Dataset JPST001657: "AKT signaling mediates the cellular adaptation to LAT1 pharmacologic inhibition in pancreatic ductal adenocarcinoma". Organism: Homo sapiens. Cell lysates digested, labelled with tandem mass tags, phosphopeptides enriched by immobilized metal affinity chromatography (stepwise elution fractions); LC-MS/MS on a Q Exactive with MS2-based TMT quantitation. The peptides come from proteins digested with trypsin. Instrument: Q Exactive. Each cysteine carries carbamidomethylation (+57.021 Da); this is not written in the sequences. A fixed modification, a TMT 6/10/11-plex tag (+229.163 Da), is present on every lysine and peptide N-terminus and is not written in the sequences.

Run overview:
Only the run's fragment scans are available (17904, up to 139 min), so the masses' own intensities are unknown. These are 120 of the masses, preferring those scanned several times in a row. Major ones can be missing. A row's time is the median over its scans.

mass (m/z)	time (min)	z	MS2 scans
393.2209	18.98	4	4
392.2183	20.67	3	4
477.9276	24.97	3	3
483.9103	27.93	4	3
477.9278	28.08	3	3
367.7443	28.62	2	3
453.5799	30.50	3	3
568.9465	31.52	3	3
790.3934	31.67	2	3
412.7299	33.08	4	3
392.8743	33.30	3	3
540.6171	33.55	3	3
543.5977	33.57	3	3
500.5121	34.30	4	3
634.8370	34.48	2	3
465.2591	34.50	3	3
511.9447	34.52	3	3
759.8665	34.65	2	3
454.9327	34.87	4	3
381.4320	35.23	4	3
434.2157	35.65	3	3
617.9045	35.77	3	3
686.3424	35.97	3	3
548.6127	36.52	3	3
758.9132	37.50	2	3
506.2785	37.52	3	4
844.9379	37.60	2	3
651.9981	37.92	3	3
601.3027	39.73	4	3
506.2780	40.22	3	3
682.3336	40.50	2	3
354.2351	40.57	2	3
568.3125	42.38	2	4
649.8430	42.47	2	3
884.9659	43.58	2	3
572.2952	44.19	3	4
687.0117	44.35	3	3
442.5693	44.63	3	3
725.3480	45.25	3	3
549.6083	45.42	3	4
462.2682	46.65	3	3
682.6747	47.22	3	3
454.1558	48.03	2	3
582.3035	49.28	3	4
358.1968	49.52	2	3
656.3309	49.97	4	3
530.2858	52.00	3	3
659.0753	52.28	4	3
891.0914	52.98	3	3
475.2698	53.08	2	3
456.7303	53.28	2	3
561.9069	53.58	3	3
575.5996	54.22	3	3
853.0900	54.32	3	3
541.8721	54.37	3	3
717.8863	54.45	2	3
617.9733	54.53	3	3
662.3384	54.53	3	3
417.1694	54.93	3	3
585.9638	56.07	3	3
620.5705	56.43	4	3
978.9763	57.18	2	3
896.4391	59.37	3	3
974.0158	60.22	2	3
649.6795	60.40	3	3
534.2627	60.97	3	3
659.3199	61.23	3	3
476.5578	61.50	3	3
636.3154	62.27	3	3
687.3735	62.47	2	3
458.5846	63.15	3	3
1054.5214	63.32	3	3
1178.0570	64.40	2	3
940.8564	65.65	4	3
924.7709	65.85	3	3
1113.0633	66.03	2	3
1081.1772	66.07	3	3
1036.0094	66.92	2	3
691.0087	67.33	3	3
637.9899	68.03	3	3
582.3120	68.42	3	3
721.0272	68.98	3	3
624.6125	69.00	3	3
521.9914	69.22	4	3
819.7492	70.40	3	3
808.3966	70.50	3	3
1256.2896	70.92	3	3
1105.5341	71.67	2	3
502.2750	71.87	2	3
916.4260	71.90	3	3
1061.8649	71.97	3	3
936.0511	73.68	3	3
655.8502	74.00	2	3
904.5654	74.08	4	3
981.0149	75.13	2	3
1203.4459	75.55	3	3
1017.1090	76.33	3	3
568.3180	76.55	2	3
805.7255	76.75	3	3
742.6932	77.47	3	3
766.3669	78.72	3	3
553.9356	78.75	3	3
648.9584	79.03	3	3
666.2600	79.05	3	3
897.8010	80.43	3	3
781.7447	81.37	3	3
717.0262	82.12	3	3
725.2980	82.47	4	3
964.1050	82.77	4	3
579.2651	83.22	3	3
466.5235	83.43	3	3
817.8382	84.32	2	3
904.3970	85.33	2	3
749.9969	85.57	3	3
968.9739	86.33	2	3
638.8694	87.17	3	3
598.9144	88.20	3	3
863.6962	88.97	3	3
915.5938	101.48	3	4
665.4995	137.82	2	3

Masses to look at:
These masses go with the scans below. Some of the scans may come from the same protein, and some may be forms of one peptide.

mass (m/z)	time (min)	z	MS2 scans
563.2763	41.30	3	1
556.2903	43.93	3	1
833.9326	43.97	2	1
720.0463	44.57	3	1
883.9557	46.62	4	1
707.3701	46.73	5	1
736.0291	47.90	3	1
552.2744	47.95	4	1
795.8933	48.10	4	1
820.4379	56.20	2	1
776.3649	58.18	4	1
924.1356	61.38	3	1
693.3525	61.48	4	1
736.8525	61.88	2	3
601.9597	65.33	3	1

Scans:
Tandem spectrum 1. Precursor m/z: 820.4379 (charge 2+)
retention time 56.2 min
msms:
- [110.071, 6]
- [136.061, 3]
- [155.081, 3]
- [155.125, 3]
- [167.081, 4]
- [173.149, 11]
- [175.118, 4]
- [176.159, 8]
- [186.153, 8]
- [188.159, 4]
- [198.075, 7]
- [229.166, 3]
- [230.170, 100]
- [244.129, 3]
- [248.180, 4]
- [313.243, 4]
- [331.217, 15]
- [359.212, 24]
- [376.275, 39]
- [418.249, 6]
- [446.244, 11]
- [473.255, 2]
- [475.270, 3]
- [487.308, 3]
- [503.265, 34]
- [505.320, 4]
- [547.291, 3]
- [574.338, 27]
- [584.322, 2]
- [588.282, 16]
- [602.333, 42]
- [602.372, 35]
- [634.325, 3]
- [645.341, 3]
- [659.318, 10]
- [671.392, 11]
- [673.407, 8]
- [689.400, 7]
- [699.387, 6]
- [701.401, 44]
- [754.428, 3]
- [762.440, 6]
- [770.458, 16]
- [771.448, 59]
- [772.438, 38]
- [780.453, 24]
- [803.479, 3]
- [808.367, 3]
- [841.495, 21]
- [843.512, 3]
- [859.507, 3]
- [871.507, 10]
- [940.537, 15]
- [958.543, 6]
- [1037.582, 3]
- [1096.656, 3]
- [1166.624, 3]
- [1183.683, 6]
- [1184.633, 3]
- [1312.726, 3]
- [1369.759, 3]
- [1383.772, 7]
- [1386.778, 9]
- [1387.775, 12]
Interpretation: ESGVVAVS(ph)PEK, near certain
Ion assignments:
m/z 376.275: y1
m/z 505.320: y2
m/z 602.372: y3
m/z 359.212: b1
m/z 446.244: b2
m/z 503.265: b3
m/z 602.333: b4
m/z 701.401: b5
m/z 772.438: b6
m/z 871.507: b7
m/z 487.308: y2-18
m/z 671.392: y4-98
m/z 770.458: y5-98
m/z 841.495: y6-98
m/z 1096.656: y9-98
m/z 1183.683: y10-98
m/z 584.322: b4-18
m/z 754.428: b6-18
m/z 1037.582: b9-98
m/z 1166.624: b10-98
m/z 331.217: a1
m/z 418.249: a2
m/z 475.270: a3
m/z 574.338: a4
m/z 673.407: a5
m/z 843.512: a7
m/z 771.448: parent-98^2
m/z 244.129: internal SGV
m/z 230.170: cleaved tag

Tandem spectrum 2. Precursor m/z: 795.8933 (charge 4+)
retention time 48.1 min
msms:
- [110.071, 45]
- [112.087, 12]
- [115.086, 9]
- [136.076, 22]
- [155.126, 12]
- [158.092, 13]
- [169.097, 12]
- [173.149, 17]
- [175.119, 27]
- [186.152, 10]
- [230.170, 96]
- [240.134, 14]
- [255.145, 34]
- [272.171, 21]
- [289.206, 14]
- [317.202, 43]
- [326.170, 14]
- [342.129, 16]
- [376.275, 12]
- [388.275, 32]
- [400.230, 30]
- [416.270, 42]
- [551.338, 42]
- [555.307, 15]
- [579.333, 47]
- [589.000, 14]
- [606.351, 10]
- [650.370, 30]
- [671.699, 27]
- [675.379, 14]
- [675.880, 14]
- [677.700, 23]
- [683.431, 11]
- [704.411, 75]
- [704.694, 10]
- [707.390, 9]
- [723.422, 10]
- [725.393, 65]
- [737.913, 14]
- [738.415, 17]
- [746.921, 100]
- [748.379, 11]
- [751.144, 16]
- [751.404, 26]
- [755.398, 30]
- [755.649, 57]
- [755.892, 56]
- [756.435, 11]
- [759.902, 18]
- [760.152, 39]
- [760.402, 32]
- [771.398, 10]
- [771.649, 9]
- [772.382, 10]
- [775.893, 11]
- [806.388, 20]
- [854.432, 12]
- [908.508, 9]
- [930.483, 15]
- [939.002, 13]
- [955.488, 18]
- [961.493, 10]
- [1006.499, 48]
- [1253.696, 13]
Interpretation: SVYATM(ox)GDHENRS(ph)PVKEPVEQPR, very likely
Ion assignments:
m/z 175.119: y1
m/z 272.171: y2
m/z 400.230: y3
m/z 725.393: y6
m/z 854.432: y7
m/z 606.351: y8^2
m/z 704.411: y10^2
m/z 317.202: b1
m/z 416.270: b2
m/z 579.333: b3
m/z 650.370: b4
m/z 158.092: y1-17
m/z 255.145: y2-17
m/z 1006.499: b8-64
m/z 289.206: a1
m/z 388.275: a2
m/z 551.338: a3
m/z 771.398: parent-98^4
m/z 326.170: internal EPV
m/z 683.431: internal PVKE
m/z 110.071: imm. H
m/z 112.087: imm. R-17
m/z 136.076: imm. Y
m/z 230.170: cleaved tag
m/z 771.649: parent-98^4 iso1

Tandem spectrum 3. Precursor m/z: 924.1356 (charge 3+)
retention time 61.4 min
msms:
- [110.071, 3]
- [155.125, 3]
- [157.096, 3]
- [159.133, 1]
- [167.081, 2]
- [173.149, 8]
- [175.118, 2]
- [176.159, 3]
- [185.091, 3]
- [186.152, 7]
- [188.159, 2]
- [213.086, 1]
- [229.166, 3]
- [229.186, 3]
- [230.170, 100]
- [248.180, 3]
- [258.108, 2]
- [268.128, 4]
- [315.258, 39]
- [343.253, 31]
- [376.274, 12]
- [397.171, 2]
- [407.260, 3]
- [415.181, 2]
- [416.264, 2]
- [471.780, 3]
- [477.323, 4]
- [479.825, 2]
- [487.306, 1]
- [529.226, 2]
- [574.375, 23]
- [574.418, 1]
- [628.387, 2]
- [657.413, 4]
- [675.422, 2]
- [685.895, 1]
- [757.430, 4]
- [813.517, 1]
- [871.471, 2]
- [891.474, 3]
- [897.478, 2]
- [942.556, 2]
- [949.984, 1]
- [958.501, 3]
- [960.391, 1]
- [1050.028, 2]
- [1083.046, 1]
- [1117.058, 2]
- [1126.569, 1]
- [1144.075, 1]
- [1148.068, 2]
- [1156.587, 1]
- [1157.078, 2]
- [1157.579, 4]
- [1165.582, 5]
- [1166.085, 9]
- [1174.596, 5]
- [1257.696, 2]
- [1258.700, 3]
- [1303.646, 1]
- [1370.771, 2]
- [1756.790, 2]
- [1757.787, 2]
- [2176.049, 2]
Interpretation: IPSTENSSQEISVEERT(ph)PTK, very likely
Ion assignments:
m/z 376.274: y1
m/z 477.323: y2
m/z 574.375: y3
m/z 343.253: b1
m/z 628.387: b4
m/z 757.430: b5
m/z 871.471: b6
m/z 958.501: b7
m/z 657.413: y4-98
m/z 813.517: y5-98
m/z 407.260: y5-98^2
m/z 942.556: y6-98
m/z 471.780: y6-98^2
m/z 1257.696: y9-98
m/z 1370.771: y10-98
m/z 685.895: y10-98^2
m/z 1117.058: y18-98^2
m/z 1165.582: y19-98^2
m/z 1050.028: b17-98^2
m/z 315.258: a1
m/z 891.474: parent-98^3
m/z 157.096: internal PS-28
m/z 167.081: internal PS-18
m/z 185.091: internal PS
m/z 258.108: internal QE
m/z 415.181: internal PSTE
m/z 529.226: internal PSTEN
m/z 230.170: cleaved tag
m/z 1166.085: y19-98^2 iso1
m/z 1258.700: y9-98 iso1

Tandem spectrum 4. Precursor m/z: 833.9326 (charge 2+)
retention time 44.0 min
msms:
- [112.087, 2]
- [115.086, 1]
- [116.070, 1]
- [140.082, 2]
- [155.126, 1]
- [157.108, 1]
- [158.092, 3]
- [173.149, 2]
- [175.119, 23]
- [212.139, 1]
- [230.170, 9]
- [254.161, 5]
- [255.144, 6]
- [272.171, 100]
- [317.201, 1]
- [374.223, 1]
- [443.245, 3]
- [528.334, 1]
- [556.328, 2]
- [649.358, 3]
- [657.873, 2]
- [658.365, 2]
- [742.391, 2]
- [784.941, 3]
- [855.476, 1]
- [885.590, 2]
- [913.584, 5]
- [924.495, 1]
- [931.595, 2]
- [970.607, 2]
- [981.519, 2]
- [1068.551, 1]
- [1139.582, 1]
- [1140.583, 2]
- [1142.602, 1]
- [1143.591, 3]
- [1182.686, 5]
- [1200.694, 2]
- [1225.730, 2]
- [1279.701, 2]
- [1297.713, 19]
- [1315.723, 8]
Interpretation: SGS(ph)LKGPDDPR, near certain
Ion assignments:
m/z 175.119: y1
m/z 272.171: y2
m/z 317.201: b1
m/z 374.223: b2
m/z 157.108: y1-18
m/z 158.092: y1-17
m/z 254.161: y2-18
m/z 255.144: y2-17
m/z 443.245: b3-98
m/z 556.328: b4-98
m/z 913.584: b5-98
m/z 970.607: b6-98
m/z 1182.686: b8-98
m/z 1297.713: b9-98
m/z 649.358: b9-98^2
m/z 784.941: parent-98^2
m/z 112.087: imm. R-17
m/z 230.170: cleaved tag

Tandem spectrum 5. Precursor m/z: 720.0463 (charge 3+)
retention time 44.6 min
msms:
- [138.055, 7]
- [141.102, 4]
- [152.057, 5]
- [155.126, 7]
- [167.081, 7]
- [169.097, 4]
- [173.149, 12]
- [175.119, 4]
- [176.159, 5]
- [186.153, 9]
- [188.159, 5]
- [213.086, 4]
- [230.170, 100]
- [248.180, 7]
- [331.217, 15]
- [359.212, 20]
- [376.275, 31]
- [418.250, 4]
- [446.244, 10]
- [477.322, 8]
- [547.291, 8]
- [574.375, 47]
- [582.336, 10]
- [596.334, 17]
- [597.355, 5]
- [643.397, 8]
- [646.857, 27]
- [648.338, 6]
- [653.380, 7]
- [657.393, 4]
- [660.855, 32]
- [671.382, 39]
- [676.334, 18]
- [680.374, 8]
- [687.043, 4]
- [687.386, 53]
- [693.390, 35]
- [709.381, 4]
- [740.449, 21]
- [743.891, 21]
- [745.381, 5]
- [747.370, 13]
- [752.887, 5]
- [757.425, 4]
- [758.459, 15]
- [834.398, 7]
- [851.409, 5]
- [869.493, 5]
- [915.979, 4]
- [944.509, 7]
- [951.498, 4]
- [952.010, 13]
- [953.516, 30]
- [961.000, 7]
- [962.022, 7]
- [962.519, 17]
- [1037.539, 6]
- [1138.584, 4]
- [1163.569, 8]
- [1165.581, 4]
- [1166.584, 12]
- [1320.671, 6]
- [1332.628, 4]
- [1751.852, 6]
Interpretation: ESTEASKEPS(ph)PTK, near certain
Ion assignments:
m/z 376.275: y1
m/z 477.322: y2
m/z 574.375: y3
m/z 359.212: b1
m/z 446.244: b2
m/z 547.291: b3
m/z 676.334: b4
m/z 747.370: b5
m/z 834.398: b6
m/z 596.334: b7^2
m/z 660.855: b8^2
m/z 709.381: b9^2
m/z 643.397: y4-98
m/z 740.449: y5-98
m/z 869.493: y6-98
m/z 657.393: y8-98^2
m/z 743.891: b10-98^2
m/z 331.217: a1
m/z 418.250: a2
m/z 648.338: a4
m/z 687.386: parent-98^3
m/z 230.170: cleaved tag

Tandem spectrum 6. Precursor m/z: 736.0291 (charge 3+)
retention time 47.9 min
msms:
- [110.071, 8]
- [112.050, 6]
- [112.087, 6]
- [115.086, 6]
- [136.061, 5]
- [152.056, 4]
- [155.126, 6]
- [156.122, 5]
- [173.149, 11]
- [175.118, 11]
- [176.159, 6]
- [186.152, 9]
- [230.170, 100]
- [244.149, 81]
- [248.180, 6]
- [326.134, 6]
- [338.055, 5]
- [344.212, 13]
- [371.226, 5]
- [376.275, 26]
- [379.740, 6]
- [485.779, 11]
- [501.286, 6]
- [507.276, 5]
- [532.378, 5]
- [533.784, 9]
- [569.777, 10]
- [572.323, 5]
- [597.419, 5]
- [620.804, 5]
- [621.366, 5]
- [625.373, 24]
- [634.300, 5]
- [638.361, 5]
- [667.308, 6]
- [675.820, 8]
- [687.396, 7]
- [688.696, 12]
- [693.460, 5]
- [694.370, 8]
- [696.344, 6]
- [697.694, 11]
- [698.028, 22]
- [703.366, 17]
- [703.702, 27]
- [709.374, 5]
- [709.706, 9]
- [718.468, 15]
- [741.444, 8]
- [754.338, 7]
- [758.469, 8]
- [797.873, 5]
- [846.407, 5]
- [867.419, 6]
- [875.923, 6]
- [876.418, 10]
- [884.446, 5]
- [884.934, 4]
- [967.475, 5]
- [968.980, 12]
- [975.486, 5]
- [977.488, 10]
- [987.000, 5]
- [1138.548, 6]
Interpretation: NYCSLRDET(ph)PERK, near certain
Ion assignments:
m/z 376.275: y1
m/z 532.378: y2
m/z 758.469: y4
m/z 379.740: y4^2
m/z 344.212: b1
m/z 507.276: b2
m/z 667.308: b3
m/z 754.338: b4
m/z 867.419: b5
m/z 1138.548: b7
m/z 569.777: b7^2
m/z 634.300: b8^2
m/z 741.444: y4-17
m/z 371.226: y4-17^2
m/z 485.779: y6-98^2
m/z 675.820: b9-98^2
m/z 703.366: parent-98^3
m/z 112.087: imm. R-17
m/z 230.170: cleaved tag
m/z 703.702: parent-98^3 iso1

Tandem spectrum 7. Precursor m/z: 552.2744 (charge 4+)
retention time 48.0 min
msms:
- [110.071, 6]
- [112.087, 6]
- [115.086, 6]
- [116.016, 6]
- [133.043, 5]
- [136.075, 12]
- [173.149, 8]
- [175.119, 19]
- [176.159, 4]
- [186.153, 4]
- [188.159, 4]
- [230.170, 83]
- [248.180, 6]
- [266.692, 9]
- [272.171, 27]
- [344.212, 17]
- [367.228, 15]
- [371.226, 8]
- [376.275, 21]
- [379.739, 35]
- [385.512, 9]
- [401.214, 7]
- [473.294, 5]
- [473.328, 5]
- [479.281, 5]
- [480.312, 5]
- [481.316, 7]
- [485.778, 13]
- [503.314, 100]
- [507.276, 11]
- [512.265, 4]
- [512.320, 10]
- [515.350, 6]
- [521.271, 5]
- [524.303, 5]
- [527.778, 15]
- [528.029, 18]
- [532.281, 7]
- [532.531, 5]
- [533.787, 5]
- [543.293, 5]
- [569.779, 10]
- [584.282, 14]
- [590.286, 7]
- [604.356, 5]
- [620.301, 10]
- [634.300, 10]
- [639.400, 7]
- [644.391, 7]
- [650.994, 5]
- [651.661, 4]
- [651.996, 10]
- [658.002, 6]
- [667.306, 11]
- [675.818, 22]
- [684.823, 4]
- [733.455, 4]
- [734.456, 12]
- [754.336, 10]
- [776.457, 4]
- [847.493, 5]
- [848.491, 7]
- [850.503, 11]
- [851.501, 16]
Same neutral mass as scan 6, at another charge and at about the same time. Recurring here: that scan's b1, b2, b3, b4, b7^2, b8^2, y1 and y4^2.
Interpretation: NYCSLRDET(ph)PERK, near certain
Ion assignments:
m/z 376.275: y1
m/z 266.692: y2^2
m/z 379.739: y4^2
m/z 344.212: b1
m/z 507.276: b2
m/z 667.306: b3
m/z 754.336: b4
m/z 512.265: b6^2
m/z 569.779: b7^2
m/z 634.300: b8^2
m/z 515.350: y2-17
m/z 644.391: y3-17
m/z 371.226: y4-17^2
m/z 485.778: y6-98^2
m/z 543.293: y7-98^2
m/z 675.818: b9-98^2
m/z 479.281: a2
m/z 527.778: parent-98^4
m/z 112.087: imm. R-17
m/z 133.043: imm. C(cam)
m/z 136.075: imm. Y
m/z 230.170: cleaved tag
m/z 528.029: parent-98^4 iso1

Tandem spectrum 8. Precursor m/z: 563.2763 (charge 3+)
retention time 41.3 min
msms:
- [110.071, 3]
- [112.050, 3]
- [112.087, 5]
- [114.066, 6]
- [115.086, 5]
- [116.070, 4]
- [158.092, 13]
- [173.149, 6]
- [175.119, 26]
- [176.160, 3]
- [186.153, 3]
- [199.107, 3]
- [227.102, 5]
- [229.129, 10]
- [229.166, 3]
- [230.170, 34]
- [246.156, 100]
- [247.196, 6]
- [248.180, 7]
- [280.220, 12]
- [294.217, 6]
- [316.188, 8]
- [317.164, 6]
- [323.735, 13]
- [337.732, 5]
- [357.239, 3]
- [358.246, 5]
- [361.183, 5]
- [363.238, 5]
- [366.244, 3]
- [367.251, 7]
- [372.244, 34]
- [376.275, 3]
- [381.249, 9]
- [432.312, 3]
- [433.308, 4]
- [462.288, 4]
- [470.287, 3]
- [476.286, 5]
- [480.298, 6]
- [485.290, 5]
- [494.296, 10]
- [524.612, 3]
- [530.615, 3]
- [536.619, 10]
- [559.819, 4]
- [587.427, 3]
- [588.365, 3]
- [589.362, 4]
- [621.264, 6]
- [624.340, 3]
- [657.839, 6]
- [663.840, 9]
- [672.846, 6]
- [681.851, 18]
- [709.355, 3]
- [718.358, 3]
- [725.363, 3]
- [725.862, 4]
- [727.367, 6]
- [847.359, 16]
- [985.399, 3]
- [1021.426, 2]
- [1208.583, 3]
Interpretation: KSS(ph)PEMEDAR, near certain
Ion assignments:
m/z 175.119: y1
m/z 246.156: y2
m/z 361.183: y3
m/z 621.264: y5
m/z 847.359: y7
m/z 587.427: b1
m/z 294.217: b1^2
m/z 337.732: b2^2
m/z 158.092: y1-17
m/z 229.129: y2-17
m/z 372.244: b3-98^2
m/z 485.290: b5-98^2
m/z 672.846: b8-98^2
m/z 530.615: parent-98^3
m/z 199.107: internal PE-28
m/z 227.102: internal PE
m/z 112.087: imm. R-17
m/z 230.170: cleaved tag

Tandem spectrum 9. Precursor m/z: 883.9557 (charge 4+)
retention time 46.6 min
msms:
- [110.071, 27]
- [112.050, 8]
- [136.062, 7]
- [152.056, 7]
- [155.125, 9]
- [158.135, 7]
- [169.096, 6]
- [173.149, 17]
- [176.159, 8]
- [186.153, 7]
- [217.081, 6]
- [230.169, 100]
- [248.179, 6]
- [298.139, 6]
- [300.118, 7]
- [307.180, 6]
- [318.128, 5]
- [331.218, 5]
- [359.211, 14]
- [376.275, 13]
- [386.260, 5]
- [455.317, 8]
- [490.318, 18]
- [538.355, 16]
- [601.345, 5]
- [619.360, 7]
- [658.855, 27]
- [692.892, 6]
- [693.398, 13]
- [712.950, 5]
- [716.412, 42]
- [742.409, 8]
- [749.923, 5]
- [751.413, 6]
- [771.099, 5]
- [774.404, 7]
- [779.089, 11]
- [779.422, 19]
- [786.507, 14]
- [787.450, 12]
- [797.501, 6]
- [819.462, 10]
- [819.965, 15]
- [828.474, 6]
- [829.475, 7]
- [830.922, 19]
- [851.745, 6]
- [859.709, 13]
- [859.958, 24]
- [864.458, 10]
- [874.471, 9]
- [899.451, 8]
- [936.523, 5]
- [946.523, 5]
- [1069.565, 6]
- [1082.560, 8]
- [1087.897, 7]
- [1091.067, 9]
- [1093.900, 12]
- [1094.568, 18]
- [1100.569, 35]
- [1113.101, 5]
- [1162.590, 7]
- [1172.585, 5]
Interpretation: EVEKQEDTENHPKT(ph)PESAPENK, near certain
Ion assignments:
m/z 376.275: y1
m/z 490.318: y2
m/z 619.360: y3
m/z 716.412: y4
m/z 787.450: y5
m/z 874.471: y6
m/z 1100.569: y8
m/z 359.211: b1
m/z 601.345: b6^2
m/z 658.855: b7^2
m/z 830.922: b10^2
m/z 899.451: b11^2
m/z 751.413: b13^3
m/z 1082.560: y8-18
m/z 819.462: y11-98^2
m/z 331.218: a1
m/z 298.139: internal APE
m/z 110.071: imm. H
m/z 230.169: cleaved tag
m/z 819.965: y11-98^2 iso1

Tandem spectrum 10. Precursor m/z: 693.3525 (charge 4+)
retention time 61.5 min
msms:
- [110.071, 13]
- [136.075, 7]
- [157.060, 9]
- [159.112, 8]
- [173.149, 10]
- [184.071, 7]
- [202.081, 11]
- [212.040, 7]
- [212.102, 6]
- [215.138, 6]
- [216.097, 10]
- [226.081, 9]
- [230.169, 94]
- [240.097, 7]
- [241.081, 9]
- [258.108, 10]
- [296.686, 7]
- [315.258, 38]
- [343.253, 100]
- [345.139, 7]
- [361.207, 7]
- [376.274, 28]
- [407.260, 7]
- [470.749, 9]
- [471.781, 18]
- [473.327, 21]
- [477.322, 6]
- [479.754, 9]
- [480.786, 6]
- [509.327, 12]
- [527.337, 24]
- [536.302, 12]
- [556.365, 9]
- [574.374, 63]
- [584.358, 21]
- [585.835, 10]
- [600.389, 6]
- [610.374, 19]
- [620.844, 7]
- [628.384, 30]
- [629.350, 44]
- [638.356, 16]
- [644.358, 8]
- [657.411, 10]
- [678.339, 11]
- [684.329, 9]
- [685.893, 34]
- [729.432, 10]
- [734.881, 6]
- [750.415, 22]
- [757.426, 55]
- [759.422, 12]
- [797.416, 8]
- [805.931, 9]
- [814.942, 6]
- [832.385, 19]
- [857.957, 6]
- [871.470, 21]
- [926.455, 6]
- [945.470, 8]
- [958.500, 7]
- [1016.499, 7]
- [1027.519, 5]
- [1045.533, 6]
Same neutral mass as scan 3, at another charge and at about the same time. Recurring here: scan 3's b1, b4, b5, b6, b7, y1, y2 and y3.
Interpretation: IPSTENSSQEISVEERT(ph)PTK, near certain
Ion assignments:
m/z 376.274: y1
m/z 477.322: y2
m/z 574.374: y3
m/z 678.339: y9^2
m/z 734.881: y10^2
m/z 343.253: b1
m/z 527.337: b3
m/z 628.384: b4
m/z 757.426: b5
m/z 871.470: b6
m/z 958.500: b7
m/z 1045.533: b8
m/z 556.365: y3-18
m/z 657.411: y4-98
m/z 407.260: y5-98^2
m/z 471.781: y6-98^2
m/z 536.302: y7-98^2
m/z 585.835: y8-98^2
m/z 629.350: y9-98^2
m/z 685.893: y10-98^2
m/z 750.415: y11-98^2
m/z 857.957: y13-98^2
m/z 509.327: b3-18
m/z 610.374: b4-18
m/z 1027.519: b8-18
m/z 315.258: a1
m/z 600.389: a4
m/z 729.432: a5
m/z 184.071: internal NS-18
m/z 202.081: internal NS
m/z 216.097: internal SQ
m/z 240.097: internal QE-18
m/z 258.108: internal QE
m/z 345.139: internal TEN
m/z 230.169: cleaved tag

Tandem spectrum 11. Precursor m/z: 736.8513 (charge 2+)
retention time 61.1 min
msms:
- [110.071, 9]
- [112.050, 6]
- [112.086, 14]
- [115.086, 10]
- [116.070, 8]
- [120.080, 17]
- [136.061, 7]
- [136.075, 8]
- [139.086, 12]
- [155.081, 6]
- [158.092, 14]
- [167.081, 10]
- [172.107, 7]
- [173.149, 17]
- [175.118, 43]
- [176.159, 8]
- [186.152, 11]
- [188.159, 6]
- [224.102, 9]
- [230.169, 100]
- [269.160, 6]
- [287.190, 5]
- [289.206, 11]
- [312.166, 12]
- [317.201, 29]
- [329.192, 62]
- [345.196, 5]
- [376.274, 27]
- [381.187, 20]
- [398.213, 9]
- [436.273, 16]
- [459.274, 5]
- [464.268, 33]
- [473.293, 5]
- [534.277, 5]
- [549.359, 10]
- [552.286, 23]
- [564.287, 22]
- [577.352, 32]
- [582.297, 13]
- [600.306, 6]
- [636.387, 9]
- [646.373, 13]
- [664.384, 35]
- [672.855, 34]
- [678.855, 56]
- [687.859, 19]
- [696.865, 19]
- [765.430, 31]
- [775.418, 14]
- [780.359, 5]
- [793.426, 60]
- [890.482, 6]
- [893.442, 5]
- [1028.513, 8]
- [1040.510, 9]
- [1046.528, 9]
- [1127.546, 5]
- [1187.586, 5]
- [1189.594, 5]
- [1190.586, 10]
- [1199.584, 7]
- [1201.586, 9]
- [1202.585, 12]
Interpretation: SFLSEPSS(ph)PGR, very likely
Ion assignments:
m/z 175.118: y1
m/z 329.192: y3
m/z 317.201: b1
m/z 464.268: b2
m/z 577.352: b3
m/z 664.384: b4
m/z 793.426: b5
m/z 890.482: b6
m/z 158.092: y1-17
m/z 312.166: y3-17
m/z 398.213: y4-98
m/z 582.297: y6-98
m/z 646.373: b4-18
m/z 775.418: b5-18
m/z 1046.528: b8-98
m/z 289.206: a1
m/z 436.273: a2
m/z 549.359: a3
m/z 636.387: a4
m/z 765.430: a5
m/z 687.859: parent-98^2
m/z 155.081: internal PG
m/z 112.086: imm. R-17
m/z 120.080: imm. F
m/z 230.169: cleaved tag

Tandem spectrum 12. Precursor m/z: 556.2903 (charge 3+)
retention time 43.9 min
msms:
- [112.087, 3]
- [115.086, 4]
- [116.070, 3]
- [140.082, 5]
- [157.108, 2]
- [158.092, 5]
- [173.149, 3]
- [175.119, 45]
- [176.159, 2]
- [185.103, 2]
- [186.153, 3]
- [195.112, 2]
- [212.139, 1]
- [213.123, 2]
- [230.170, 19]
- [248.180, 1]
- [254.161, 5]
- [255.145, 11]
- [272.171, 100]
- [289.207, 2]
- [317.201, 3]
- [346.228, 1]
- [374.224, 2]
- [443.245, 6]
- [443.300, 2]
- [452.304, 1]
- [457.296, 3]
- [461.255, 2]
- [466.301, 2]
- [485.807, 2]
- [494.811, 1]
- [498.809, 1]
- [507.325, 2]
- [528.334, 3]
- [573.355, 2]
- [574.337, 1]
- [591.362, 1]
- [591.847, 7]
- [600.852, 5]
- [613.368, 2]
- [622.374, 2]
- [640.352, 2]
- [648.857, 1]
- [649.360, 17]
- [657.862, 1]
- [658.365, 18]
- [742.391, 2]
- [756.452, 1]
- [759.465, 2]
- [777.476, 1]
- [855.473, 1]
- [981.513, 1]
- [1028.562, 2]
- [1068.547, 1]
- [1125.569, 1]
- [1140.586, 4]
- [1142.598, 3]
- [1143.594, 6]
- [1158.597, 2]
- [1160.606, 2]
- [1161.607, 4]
The same neutral mass as scan 4, in a different charge state and at about the same time. Recurring here: that scan's b1, b2, y1 and y2.
Interpretation: SGS(ph)LKGPDDPR, near certain
Ion assignments:
m/z 175.119: y1
m/z 272.171: y2
m/z 317.201: b1
m/z 374.224: b2
m/z 157.108: y1-18
m/z 158.092: y1-17
m/z 254.161: y2-18
m/z 255.145: y2-17
m/z 443.245: b3-98
m/z 457.296: b5-98^2
m/z 485.807: b6-98^2
m/z 591.847: b8-98^2
m/z 649.360: b9-98^2
m/z 289.207: a1
m/z 346.228: a2
m/z 112.087: imm. R-17
m/z 230.170: cleaved tag

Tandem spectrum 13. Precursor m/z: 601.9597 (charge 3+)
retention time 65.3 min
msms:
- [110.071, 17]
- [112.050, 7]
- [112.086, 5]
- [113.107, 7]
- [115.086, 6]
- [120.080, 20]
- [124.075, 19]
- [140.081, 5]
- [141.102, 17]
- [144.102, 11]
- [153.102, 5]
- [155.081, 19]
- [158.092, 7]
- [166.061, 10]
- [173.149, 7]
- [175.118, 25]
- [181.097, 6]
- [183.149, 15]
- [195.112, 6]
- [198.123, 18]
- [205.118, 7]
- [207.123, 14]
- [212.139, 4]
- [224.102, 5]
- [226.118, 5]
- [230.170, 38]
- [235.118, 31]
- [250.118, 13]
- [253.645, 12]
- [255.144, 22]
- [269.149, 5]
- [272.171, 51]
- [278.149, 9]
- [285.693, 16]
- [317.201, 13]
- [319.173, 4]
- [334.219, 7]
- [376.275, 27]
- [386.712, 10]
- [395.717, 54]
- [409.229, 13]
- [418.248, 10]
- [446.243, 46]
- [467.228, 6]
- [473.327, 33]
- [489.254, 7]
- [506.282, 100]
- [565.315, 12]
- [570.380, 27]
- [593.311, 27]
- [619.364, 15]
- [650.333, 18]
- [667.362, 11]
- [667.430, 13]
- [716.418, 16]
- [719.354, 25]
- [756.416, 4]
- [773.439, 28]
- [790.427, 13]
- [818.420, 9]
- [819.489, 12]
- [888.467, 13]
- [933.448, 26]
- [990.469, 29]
Interpretation: SEFGS(ph)VDGPLPHPR, near certain
Ion assignments:
m/z 175.118: y1
m/z 272.171: y2
m/z 409.229: y3
m/z 205.118: y3^2
m/z 506.282: y4
m/z 253.645: y4^2
m/z 619.364: y5
m/z 716.418: y6
m/z 773.439: y7
m/z 888.467: y8
m/z 317.201: b1
m/z 446.243: b2
m/z 593.311: b3
m/z 650.333: b4
m/z 158.092: y1-17
m/z 255.144: y2-17
m/z 489.254: y4-17
m/z 756.416: y7-17
m/z 719.354: b5-98
m/z 818.420: b6-98
m/z 933.448: b7-98
m/z 990.469: b8-98
m/z 418.248: a2
m/z 565.315: a3
m/z 155.081: internal GP
m/z 207.123: internal PH-28
m/z 235.118: internal PH
m/z 110.071: imm. H
m/z 112.086: imm. R-17
m/z 120.080: imm. F
m/z 230.170: cleaved tag

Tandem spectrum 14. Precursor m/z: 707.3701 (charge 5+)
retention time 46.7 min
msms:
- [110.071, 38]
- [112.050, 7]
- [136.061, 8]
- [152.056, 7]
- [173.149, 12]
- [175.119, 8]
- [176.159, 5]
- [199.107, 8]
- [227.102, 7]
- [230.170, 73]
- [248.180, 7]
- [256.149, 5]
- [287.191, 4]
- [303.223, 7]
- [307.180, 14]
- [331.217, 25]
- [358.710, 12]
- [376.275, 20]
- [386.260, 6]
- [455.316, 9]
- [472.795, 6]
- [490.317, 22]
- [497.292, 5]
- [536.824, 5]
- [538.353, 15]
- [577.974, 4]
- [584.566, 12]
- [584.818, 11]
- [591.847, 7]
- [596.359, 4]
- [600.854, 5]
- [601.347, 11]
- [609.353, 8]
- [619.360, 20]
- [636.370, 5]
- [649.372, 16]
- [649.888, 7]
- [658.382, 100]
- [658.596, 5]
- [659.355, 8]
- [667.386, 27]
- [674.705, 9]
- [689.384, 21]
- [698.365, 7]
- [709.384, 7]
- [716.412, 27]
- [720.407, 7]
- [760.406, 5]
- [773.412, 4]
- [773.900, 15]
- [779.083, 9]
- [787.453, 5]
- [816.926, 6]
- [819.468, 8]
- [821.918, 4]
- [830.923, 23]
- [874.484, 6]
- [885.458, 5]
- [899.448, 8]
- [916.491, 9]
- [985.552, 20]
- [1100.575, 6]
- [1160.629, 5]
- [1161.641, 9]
The same neutral mass as scan 9, in a different charge state and at about the same time. Recurring here: that scan's b11^2, y1, y2, y3, y4, y5, y6 and y8.
Interpretation: EVEKQEDTENHPKT(ph)PESAPENK, very likely
Ion assignments:
m/z 376.275: y1
m/z 490.317: y2
m/z 619.360: y3
m/z 716.412: y4
m/z 358.710: y4^2
m/z 787.453: y5
m/z 874.484: y6
m/z 1100.575: y8
m/z 472.795: b4^2
m/z 536.824: b5^2
m/z 601.347: b6^2
m/z 709.384: b8^2
m/z 773.900: b9^2
m/z 830.923: b10^2
m/z 899.448: b11^2
m/z 819.468: y11-98^2
m/z 821.918: b10-18^2
m/z 331.217: a1
m/z 110.071: imm. H
m/z 230.170: cleaved tag

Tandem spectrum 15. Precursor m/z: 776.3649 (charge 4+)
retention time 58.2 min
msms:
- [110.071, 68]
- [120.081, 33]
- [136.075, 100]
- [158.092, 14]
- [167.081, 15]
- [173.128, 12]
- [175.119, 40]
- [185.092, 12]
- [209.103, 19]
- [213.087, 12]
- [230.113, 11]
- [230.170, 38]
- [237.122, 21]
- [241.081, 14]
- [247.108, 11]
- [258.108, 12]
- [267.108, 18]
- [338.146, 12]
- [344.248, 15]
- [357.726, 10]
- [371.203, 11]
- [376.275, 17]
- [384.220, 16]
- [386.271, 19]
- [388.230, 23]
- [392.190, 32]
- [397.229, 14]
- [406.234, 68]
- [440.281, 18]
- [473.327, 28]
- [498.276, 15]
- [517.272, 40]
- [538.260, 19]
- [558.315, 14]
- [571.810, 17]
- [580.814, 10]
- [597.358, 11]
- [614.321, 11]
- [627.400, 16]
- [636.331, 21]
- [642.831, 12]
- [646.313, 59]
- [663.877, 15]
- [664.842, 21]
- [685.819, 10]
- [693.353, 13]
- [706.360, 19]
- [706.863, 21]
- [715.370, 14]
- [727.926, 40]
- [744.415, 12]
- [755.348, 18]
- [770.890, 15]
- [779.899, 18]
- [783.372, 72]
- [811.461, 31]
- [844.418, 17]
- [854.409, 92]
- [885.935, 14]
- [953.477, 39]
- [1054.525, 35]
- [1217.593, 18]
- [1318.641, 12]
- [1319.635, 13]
Interpretation: RAPSTS(ph)PSFEGTQETYTVAHEENVR, likely / RAPST(ph)SPSFEGTQETYTVAHEENVR, long shot / RAPS(ph)TSPSFEGTQETYTVAHEENVR, long shot
Ion assignments, assuming the first:
m/z 175.119: y1
m/z 388.230: y3
m/z 517.272: y4
m/z 646.313: y5
m/z 783.372: y6
m/z 392.190: y6^2
m/z 854.409: y7
m/z 953.477: y8
m/z 1054.525: y9
m/z 1217.593: y10
m/z 1318.641: y11
m/z 386.271: b1
m/z 158.092: y1-17
m/z 371.203: y3-17
m/z 440.281: b2-17
m/z 811.461: b6-98
m/z 406.234: b6-98^2
m/z 498.276: b8-98^2
m/z 538.260: b8-18^2
m/z 571.810: b9-98^2
m/z 636.331: b10-98^2
m/z 664.842: b11-98^2
m/z 715.370: b12-98^2
m/z 755.348: b12-18^2
m/z 167.081: internal PS-18
m/z 185.092: internal PS
m/z 209.103: internal AH
m/z 230.113: internal TQ
m/z 258.108: internal QE
m/z 267.108: internal HE
m/z 338.146: internal AHE
m/z 110.071: imm. H
m/z 120.081: imm. F
m/z 136.075: imm. Y
m/z 230.170: cleaved tag
m/z 1319.635: y11 iso1

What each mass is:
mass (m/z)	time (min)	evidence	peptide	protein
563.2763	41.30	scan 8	KSS(ph)PEMEDAR	SPEN
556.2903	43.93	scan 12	SGS(ph)LKGPDDPR	BICD1
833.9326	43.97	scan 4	SGS(ph)LKGPDDPR	BICD1
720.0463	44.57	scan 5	ESTEASKEPS(ph)PTK	BICD1
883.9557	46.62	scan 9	EVEKQEDTENHPKT(ph)PESAPENK	SPEN
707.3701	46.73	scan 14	EVEKQEDTENHPKT(ph)PESAPENK	SPEN
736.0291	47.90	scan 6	NYCSLRDET(ph)PERK	SPEN
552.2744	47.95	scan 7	NYCSLRDET(ph)PERK	SPEN
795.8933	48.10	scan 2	SVYATM(ox)GDHENRS(ph)PVKEPVEQPR	SPEN
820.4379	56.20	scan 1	ESGVVAVS(ph)PEK	SPEN
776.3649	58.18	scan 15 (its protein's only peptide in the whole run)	RAPSTS(ph)PSFEGTQETYTVAHEENVR (site uncertain)	MCRIP2 (rests on one peptide)
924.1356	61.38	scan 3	IPSTENSSQEISVEERT(ph)PTK	SPEN
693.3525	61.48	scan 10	IPSTENSSQEISVEERT(ph)PTK	SPEN
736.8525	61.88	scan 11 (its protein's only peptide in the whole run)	SFLSEPSS(ph)PGR	VIRMA (rests on one peptide)
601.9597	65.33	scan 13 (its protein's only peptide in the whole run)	SEFGS(ph)VDGPLPHPR	MIA3 (rests on one peptide)

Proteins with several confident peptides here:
- Scans 1, 2, 3, 6, 7, 8, 9, 10 and 14: 6 peptides of Msx2-interacting protein (SPEN, Q96T58). These scans cover residues 1004-1013, 1132-1144, 1606-1627, 1906-1928, 2113-2123 and 2405-2424 of its 3664 residues.
- Scans 4, 5 and 12: 2 peptides of Protein bicaudal D homolog 1 (BICD1, Q96G01). These scans cover residues 546-556 and 584-596 of its 975 residues.